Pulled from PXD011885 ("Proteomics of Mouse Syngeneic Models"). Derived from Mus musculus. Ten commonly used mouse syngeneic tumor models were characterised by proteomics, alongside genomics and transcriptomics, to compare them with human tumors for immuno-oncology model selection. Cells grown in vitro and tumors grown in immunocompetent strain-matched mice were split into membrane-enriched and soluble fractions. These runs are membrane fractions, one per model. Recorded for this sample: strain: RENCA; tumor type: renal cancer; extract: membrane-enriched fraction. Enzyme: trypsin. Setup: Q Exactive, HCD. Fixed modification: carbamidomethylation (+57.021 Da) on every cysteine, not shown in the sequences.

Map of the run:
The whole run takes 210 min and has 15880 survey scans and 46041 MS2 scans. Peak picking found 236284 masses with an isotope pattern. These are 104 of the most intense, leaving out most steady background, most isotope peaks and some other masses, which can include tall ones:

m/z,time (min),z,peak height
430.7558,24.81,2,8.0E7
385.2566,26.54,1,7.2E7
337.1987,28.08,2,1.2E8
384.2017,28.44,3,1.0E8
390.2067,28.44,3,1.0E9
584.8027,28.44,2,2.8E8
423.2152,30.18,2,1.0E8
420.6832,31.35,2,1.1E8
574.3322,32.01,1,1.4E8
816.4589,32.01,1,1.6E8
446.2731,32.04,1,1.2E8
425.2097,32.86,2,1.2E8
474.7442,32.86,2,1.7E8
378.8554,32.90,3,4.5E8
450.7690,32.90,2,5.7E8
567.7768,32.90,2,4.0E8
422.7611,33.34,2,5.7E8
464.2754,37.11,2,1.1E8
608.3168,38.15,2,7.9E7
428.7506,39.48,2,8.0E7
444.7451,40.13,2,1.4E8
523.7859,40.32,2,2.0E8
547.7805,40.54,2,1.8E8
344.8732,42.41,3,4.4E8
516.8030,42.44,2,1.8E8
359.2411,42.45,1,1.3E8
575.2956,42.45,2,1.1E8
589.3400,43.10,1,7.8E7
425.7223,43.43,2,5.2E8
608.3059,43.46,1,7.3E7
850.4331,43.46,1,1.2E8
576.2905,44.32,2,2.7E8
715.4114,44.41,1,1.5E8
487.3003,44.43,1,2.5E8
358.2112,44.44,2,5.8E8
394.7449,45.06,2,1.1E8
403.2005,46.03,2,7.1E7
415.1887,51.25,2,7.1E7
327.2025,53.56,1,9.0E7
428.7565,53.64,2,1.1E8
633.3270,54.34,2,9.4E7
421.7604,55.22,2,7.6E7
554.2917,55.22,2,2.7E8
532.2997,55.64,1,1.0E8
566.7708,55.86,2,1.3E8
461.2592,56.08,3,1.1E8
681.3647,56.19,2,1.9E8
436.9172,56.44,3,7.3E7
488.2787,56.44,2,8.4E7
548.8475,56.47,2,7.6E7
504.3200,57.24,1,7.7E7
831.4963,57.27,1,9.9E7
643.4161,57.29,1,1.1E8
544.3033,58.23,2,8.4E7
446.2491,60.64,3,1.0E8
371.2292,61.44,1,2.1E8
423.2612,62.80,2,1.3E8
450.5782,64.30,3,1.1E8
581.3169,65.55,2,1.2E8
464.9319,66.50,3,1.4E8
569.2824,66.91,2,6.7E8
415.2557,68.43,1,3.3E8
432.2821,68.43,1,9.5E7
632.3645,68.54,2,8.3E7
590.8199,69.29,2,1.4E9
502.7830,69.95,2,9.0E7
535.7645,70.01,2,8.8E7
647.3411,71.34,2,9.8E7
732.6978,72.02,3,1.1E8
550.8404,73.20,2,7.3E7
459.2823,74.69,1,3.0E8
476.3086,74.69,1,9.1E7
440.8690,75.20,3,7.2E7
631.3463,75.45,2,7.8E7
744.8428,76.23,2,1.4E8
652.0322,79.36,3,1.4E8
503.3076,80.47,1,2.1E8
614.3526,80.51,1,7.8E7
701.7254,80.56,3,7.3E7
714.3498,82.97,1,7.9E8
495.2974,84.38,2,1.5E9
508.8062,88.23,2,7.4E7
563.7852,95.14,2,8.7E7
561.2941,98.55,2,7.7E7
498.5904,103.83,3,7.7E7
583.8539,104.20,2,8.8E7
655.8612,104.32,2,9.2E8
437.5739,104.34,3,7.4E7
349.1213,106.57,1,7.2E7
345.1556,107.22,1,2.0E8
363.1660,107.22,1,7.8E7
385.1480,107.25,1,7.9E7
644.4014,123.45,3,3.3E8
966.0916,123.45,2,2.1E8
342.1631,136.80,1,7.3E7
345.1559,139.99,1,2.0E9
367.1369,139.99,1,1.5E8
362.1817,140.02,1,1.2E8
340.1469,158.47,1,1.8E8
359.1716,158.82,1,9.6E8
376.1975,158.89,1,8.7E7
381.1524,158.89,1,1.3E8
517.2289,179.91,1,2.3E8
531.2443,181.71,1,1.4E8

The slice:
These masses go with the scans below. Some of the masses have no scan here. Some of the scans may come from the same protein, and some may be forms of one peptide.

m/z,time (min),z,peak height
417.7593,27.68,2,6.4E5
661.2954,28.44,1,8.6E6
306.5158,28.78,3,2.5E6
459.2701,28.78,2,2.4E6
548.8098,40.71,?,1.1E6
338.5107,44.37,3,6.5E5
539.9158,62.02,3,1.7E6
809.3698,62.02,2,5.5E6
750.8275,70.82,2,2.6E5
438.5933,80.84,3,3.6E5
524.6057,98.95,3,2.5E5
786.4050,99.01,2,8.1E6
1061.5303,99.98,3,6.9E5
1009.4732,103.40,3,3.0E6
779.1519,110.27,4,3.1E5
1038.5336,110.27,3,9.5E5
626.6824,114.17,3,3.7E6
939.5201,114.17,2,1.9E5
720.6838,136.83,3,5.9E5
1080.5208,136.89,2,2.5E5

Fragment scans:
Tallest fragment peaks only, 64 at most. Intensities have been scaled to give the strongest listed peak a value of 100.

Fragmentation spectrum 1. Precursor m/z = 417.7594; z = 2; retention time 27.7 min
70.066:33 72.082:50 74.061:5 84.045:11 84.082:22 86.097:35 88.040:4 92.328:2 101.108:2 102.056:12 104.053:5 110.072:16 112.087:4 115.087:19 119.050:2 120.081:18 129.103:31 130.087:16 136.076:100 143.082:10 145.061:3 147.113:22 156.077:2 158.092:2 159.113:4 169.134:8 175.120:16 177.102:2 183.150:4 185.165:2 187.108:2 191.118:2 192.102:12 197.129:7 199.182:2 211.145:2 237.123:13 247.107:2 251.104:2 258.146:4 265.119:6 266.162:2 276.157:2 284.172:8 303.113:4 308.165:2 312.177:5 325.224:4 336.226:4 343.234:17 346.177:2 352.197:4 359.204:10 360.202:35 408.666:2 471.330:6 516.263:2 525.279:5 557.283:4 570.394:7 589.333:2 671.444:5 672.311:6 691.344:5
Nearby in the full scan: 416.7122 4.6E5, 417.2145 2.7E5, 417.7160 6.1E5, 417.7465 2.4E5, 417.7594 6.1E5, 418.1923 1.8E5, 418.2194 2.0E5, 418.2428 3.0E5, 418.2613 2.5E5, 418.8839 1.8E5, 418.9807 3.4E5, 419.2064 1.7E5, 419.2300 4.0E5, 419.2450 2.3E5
Fragment ions:
147.113,y1 +K
343.234,y3 +PV
471.330,y4 +K
570.394,y5 +V
671.444,y6 +T
336.226,y6^2
265.119,b2 +YT
589.333,b5 +VKP
129.103,y1-H2O
130.087,y1-NH3
325.224,y3-H2O
247.107,b2-H2O
346.177,b3-H2O
237.123,a2
169.134,int. PV-CO
197.129,int. PV
70.066,Imm-P
72.082,Imm-V
74.061,Imm-T
84.082,Imm-K-NH3
101.108,Imm-K
136.076,Imm-Y
Call: YTVKPVK [99%]
From: Large ribosomal subunit protein uL2m (Mrpl2, Q9D773)

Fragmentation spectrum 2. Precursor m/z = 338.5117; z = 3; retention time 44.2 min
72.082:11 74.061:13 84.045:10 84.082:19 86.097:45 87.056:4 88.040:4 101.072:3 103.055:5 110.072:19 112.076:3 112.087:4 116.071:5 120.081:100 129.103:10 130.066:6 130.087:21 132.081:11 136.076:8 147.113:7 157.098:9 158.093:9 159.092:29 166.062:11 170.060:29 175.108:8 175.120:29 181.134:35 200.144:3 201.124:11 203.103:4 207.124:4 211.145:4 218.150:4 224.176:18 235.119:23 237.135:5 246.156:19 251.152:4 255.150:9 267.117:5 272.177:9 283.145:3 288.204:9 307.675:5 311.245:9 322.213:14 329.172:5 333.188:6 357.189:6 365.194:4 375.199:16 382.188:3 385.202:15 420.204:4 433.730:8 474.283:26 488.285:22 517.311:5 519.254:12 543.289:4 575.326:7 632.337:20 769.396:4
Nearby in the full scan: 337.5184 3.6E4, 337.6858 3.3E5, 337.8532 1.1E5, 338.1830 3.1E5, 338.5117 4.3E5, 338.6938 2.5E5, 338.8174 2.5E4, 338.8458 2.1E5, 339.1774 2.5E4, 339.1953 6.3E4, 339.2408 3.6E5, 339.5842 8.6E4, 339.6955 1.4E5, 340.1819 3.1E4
Fragment ions:
175.120,y1 +R
519.254,y4 +SQE
632.337,y5 +L
769.396,y6 +H
385.202,y6^2
433.730,y7^2 +P
382.188,b3 +FPH
420.204,b7^2
158.093,y1-NH3
84.045,Imm-E-H2O
86.097,Imm-L/I
101.072,Imm-Q
110.072,Imm-H
112.087,Imm-R-NH3
120.081,Imm-F
Call: FPHLSQER [99%]
From: Large ribosomal subunit protein uL29m (Mrpl47, Q8K2Y7)

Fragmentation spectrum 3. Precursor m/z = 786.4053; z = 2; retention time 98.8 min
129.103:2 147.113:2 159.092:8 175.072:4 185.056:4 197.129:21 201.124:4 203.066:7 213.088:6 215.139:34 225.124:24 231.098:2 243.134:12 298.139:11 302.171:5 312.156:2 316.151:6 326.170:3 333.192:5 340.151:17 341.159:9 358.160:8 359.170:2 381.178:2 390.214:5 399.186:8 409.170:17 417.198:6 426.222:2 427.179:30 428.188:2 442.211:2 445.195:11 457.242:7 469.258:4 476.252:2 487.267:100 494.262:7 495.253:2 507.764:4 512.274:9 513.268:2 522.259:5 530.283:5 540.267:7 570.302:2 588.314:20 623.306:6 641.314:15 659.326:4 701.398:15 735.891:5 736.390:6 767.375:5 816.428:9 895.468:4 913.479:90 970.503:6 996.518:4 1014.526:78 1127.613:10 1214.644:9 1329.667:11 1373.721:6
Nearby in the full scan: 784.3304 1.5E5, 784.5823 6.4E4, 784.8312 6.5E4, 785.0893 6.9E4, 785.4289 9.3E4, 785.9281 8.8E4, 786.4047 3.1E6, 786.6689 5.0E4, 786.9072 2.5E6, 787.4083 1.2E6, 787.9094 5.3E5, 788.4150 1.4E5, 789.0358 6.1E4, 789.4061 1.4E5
Fragment ions:
147.113,y1 +K
333.192,y2 +W
390.214,y3 +G
487.267,y4 +P
588.314,y5 +T
701.398,y6 +I
816.428,y7 +D
913.479,y8 +P
457.242,y8^2
1014.526,y9 +T
507.764,y9^2
1127.613,y10 +I
1214.644,y11 +S
1329.667,y12 +D
243.134,b2 +EL
358.160,b3 +D
445.195,b4 +S
659.326,b6 +IT
129.103,y1-H2O
469.258,y4-H2O
570.302,y5-H2O
895.468,y8-H2O
996.518,y9-H2O
225.124,b2-H2O
340.151,b3-H2O
427.179,b4-H2O
540.267,b5-H2O
641.314,b6-H2O
215.139,a2
417.198,a4
175.072,int. DS-CO
185.056,int. DS-H2O
201.124,int. SI
203.066,int. DS
213.088,int. PD
298.139,int. LDS-H2O
302.171,int. SIT
316.151,int. LDS
326.170,int. PDI
341.159,int. PGW
442.211,int. TPGW
159.092,Imm-W
Call: ELDSITPDITPGWK [99%]
From: MICOS complex subunit Mic60 (Immt, Q8CAQ8)

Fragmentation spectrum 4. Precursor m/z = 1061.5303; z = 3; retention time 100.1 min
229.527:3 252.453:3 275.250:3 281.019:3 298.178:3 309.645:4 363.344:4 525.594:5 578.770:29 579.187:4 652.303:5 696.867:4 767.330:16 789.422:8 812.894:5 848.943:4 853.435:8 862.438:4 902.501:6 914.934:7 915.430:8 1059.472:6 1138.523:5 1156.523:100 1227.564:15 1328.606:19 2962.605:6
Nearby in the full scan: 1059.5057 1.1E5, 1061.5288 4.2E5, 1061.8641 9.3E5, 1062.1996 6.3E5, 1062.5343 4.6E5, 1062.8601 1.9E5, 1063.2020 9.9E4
Fragment ions:
1059.472,y11
1156.523,y12 +P
578.770,y12^2
1227.564,y13 +A
1328.606,y14 +T
789.422,b7
902.501,b8 +I
1138.523,y12-H2O
862.438,b17-H2O^2
Call: PAHILQEISGAYSATTTITAPPSGGQQN[+0.9840]GGEK [55%]; alternatively none of these [45%]
From: Stearoyl-CoA desaturase 2 (Scd2, P13011), if the peptide is right

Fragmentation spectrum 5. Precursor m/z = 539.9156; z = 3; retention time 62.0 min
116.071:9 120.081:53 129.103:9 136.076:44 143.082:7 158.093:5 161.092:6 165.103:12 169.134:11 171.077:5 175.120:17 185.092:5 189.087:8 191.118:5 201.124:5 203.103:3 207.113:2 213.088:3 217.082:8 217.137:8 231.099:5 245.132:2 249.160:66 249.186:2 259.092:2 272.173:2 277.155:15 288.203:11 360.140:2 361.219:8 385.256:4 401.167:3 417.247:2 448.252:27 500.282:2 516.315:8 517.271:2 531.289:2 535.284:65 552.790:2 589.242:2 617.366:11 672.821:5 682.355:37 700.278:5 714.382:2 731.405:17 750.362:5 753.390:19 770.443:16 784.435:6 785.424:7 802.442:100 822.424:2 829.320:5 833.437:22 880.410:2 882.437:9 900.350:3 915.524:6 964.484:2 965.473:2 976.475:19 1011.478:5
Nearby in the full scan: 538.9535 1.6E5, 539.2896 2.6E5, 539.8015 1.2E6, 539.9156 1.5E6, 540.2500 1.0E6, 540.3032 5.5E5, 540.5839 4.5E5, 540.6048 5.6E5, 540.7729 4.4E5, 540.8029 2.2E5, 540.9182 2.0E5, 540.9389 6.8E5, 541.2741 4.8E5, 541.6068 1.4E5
Fragment ions:
175.120,y1 +R
361.219,y3 +SV
448.252,y4 +S
535.284,y5 +S
682.355,y6 +F
753.390,y7 +A
882.437,y8 +E
1011.478,y9 +E
189.087,b2 +ST
158.093,y1-NH3
517.271,y5-H2O
171.077,b2-H2O
589.242,b6-H2O
161.092,a2
360.140,int. TEE
120.081,Imm-F
Call: STSETTEEAFSSSVR [99%]
From: MICOS complex subunit Mic60 (Immt, Q8CAQ8)
Further peaks fit a co-eluting peptide: YIANTVELR, 2+, precursor 539.80. Ions: b2 277.155, y2 288.203, y3 417.247, y4 516.315, y5 617.366, y6 731.405, y7 802.442, y8 915.524

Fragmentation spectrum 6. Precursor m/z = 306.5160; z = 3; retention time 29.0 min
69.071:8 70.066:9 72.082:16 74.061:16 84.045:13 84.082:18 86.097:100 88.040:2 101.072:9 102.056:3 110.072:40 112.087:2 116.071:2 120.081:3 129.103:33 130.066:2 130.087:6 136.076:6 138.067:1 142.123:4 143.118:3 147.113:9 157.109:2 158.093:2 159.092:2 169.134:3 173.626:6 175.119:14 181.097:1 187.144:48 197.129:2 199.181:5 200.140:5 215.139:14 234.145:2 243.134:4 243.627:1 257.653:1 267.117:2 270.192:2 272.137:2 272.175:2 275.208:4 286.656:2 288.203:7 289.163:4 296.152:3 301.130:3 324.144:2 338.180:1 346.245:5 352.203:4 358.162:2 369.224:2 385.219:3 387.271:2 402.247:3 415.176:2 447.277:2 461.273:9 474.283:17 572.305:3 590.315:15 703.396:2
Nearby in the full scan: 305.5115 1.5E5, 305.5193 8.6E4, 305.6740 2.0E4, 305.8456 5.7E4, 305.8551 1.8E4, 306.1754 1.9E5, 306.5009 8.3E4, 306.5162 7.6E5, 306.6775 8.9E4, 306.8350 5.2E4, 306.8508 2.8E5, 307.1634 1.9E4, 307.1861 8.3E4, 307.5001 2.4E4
Fragment ions:
147.113,y1 +K
74.061,y1^2
275.208,y2 +K
346.245,y3 +A
173.626,y3^2
461.273,y4 +D
590.315,y5 +E
703.396,y6 +I
352.203,y6^2
215.139,b2 +TI
129.103,y1-H2O
130.087,y1-NH3
572.305,y5-H2O
286.656,y5-H2O^2
197.129,b2-H2O
187.144,a2
200.140,int. AK
243.134,int. IE
358.162,int. IED
84.045,Imm-E-H2O
84.082,Imm-K-NH3
86.097,Imm-L/I
88.040,Imm-D
102.056,Imm-E
Call: TIIEDAKK [99%]
From: MICOS complex subunit Mic60 (Immt, Q8CAQ8)

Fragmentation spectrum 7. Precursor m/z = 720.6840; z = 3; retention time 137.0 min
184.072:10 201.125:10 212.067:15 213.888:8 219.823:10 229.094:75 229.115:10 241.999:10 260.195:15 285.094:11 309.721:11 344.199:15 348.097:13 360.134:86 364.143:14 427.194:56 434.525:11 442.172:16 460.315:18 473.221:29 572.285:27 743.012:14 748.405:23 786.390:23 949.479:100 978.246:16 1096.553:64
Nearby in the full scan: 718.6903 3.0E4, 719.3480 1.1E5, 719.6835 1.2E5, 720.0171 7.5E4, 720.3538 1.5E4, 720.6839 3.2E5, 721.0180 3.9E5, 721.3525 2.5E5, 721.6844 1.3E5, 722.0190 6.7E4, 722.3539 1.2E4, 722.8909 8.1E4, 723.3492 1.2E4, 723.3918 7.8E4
Fragment ions:
260.195,y2 +LK
460.315,y4 +SL
748.405,y6 +CQ
949.479,y8 +SN
1096.553,y9 +F
229.094,b2 +NN
360.134,b3 +M
473.221,b4 +I
572.285,b5 +V
786.390,b7 +VD
212.067,b2-NH3
201.125,int. SL
344.199,int. MIV
Call: NNMIVVDMFFSNCQSLLK [99%]
From: UDP-glucuronosyltransferase 1A6 (Ugt1a6, Q64435)

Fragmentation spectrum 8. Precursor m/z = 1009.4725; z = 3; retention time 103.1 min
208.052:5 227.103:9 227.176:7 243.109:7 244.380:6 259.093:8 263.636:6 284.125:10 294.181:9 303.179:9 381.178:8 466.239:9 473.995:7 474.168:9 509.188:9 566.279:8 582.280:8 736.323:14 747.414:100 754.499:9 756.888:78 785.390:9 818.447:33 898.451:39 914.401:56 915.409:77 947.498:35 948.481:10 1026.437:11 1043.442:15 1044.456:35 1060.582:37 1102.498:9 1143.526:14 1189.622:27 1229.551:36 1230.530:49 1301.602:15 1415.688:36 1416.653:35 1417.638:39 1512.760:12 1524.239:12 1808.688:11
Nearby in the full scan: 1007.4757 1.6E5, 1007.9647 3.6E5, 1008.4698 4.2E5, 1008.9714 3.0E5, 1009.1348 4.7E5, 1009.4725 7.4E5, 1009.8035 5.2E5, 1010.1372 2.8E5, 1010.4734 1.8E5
Fragment ions:
303.179,y3 +GAR
466.239,y4 +Y
747.414,y7 +PAL
818.447,y8 +A
947.498,y9 +E
1060.582,y10 +L
1189.622,y11 +E
1512.760,y14 +PPE
756.888,y14^2
785.390,y15^2 +G
898.451,y17^2 +PE
582.280,b5-NH3
227.103,int. EP
259.093,int. EE
284.125,int. PEG
381.178,int. PEGP
566.279,int. PPEEL
Call: QVLEEEDEEEPEGPPEELEAPALYGAR at M+1 [90%]
From: Ubiquinol-cytochrome c reductase complex assembly factor 4 (Uqcc4, Q6RUT7)

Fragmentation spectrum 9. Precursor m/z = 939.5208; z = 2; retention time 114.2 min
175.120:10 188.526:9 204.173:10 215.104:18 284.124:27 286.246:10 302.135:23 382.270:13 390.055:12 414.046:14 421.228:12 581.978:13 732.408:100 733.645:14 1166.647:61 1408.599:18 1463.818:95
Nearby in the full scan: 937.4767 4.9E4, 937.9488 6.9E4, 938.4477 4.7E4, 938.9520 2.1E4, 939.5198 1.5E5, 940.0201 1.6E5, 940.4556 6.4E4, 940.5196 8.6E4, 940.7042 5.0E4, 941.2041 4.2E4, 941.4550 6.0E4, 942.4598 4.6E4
Fragment ions:
175.120,y1 +R
1166.647,y9
1463.818,y12 +PSL
732.408,y12^2
215.104,b2 +DV
302.135,b3 +S
284.124,b3-H2O
Call: DVSLPSLHQNSLWLLR [90%]
From: UDP-glucuronosyltransferase 1A6 (Ugt1a6, Q64435)

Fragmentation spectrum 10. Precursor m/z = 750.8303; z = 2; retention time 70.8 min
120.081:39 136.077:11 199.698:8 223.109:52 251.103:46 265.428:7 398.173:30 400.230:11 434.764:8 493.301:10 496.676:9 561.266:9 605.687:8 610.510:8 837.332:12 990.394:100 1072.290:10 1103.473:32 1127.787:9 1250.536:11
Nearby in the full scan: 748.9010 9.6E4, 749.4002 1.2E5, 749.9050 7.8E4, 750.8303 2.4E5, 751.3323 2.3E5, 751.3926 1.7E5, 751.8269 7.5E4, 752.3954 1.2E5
Fragment ions:
400.230,y3 +PQR
990.394,y8
1103.473,y9 +L
1250.536,y10 +F
251.103,b2 +SY
398.173,b3 +F
223.109,a2
120.081,Imm-F
136.077,Imm-Y
Call: SYFLGDECEPQR [90%]
From: Phosphatidylinositol glycan anchor biosynthesis, class G (Pigg, D3Z3Y1)

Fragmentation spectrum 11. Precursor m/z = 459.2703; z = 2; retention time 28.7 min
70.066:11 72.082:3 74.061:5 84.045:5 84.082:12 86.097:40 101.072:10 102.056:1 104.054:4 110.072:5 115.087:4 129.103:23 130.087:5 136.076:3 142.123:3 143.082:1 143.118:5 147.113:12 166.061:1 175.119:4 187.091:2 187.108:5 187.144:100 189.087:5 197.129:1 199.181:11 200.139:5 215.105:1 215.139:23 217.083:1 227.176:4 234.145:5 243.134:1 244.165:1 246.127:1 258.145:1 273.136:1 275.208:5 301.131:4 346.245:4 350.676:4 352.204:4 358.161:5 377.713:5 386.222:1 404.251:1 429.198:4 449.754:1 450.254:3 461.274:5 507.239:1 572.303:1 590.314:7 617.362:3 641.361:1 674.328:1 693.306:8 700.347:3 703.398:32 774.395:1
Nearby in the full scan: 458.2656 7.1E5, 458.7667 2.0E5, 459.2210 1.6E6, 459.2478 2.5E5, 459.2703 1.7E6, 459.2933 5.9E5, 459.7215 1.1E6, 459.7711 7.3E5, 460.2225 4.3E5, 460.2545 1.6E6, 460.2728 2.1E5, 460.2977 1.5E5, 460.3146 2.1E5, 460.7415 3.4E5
Same neutral mass as scan 6, in a different charge state and at about the same time. The peaks in common include that scan's b2, y1, y2, y3, y4, y5, y6 and y6^2.
Fragment ions:
147.113,y1 +K
275.208,y2 +K
346.245,y3 +A
461.274,y4 +D
590.314,y5 +E
703.398,y6 +I
352.204,y6^2
215.139,b2 +TI
386.222,b7^2
129.103,y1-H2O
130.087,y1-NH3
197.129,b2-H2O
74.061,a1
187.144,a2
199.181,int. II-CO
200.139,int. AK
227.176,int. II
243.134,int. IE
358.161,int. IED
429.198,int. IEDA
84.045,Imm-E-H2O
84.082,Imm-K-NH3
86.097,Imm-L/I
102.056,Imm-E
Call: TIIEDAKK [99%]
From: MICOS complex subunit Mic60 (Immt, Q8CAQ8)

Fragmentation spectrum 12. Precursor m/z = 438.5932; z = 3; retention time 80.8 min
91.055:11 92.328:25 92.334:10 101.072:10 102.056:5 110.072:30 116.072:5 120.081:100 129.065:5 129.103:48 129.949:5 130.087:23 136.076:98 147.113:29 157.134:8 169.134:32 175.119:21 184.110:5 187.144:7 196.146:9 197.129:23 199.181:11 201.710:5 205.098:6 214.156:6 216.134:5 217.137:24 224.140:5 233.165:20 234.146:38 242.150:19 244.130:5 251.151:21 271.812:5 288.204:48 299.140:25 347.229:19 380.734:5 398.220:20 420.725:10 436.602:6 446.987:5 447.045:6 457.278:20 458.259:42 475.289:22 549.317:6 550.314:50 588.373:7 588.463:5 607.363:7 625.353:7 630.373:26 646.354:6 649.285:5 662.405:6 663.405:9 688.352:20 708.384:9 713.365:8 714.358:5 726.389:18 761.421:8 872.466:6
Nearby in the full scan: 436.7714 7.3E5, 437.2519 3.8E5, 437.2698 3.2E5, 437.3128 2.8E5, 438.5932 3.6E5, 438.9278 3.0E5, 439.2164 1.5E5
Fragment ions:
147.113,y1 +K
234.146,y2 +S
347.229,y3 +L
475.289,y4 +Q
588.373,y5 +L
398.220,b3 +FLH
625.353,b5 +LN
726.389,b6 +T
129.103,y1-H2O
130.087,y1-NH3
216.134,y2-H2O
457.278,y4-H2O
458.259,y4-NH3
708.384,b6-H2O
233.165,a2
101.072,Imm-Q
110.072,Imm-H
120.081,Imm-F
Call: FLHLNTLQLSK [99%]
From: Phosphatidylinositol glycan anchor biosynthesis, class G (Pigg, D3Z3Y1)

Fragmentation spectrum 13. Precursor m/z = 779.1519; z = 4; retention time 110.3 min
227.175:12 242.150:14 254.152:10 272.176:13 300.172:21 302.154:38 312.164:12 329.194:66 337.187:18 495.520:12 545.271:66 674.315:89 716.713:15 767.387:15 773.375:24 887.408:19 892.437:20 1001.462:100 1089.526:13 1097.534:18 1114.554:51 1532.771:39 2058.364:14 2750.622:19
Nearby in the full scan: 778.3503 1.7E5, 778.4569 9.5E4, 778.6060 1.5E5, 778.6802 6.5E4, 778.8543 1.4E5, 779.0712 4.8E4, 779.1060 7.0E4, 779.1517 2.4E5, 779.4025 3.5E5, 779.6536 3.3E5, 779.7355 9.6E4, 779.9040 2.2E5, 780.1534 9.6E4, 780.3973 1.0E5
Fragment ions:
329.194,y3 +PGR
545.271,y5 +SE
674.315,y6 +E
773.375,y7 +V
887.408,y8 +N
1001.462,y9 +N
1114.554,y10 +I
302.154,b3 +MAV
1532.771,b16
312.164,y3-NH3
1097.534,y10-NH3
227.175,int. LI
242.150,int. AVA
254.152,int. PVG
Call: MAVAAQEGDAHPLGALPVGTLINNVESEPGR [90%]
From: Large ribosomal subunit protein uL2m (Mrpl2, Q9D773)

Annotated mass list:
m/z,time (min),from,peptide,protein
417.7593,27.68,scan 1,YTVKPVK,Mrpl2
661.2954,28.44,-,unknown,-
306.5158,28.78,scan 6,TIIEDAKK,Immt
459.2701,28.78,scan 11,TIIEDAKK,Immt
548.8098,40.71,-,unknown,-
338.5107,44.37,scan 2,FPHLSQER,Mrpl47
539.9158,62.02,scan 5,STSETTEEAFSSSVR,Immt
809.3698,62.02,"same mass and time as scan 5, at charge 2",STSETTEEAFSSSVR,Immt
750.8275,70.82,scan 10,SYFLGDECEPQR,Pigg
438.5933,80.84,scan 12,FLHLNTLQLSK,Pigg
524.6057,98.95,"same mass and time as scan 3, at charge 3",ELDSITPDITPGWK,Immt
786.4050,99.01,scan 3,ELDSITPDITPGWK,Immt
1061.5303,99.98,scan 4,PAHILQEISGAYSATTTITAPPSGGQQN[+0.9840]GGEK (uncertain),"Scd2, if the peptide is right"
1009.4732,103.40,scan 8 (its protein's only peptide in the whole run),QVLEEEDEEEPEGPPEELEAPALYGAR at M+1,Uqcc4 (rests on one peptide)
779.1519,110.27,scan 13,MAVAAQEGDAHPLGALPVGTLINNVESEPGR,Mrpl2
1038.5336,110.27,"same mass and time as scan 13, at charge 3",MAVAAQEGDAHPLGALPVGTLINNVESEPGR,Mrpl2
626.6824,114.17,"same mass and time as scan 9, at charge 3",DVSLPSLHQNSLWLLR,Ugt1a6
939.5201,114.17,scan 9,DVSLPSLHQNSLWLLR,Ugt1a6
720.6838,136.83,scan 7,NNMIVVDMFFSNCQSLLK,Ugt1a6
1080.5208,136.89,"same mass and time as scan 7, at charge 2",NNMIVVDMFFSNCQSLLK,Ugt1a6

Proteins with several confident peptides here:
- Scans 1 and 13: 2 peptides of Large ribosomal subunit protein uL2m (Mrpl2, Q9D773). These scans cover residues 72-78 and 173-203 of its 306 residues.
- Scans 3, 5, 6 and 11: 3 peptides of MICOS complex subunit Mic60 (Immt, Q8CAQ8). These scans cover residues 180-194, 306-313 and 371-384 of its 757 residues.
- Scans 7 and 9: 2 peptides of UDP-glucuronosyltransferase 1A6 (Ugt1a6, Q64435). These scans cover residues 114-131 and 240-255 of its 531 residues.
- Scans 10 and 12: 2 peptides of Phosphatidylinositol glycan anchor biosynthesis, class G (Pigg, D3Z3Y1). These scans cover residues 350-360 and 596-607 of its 983 residues.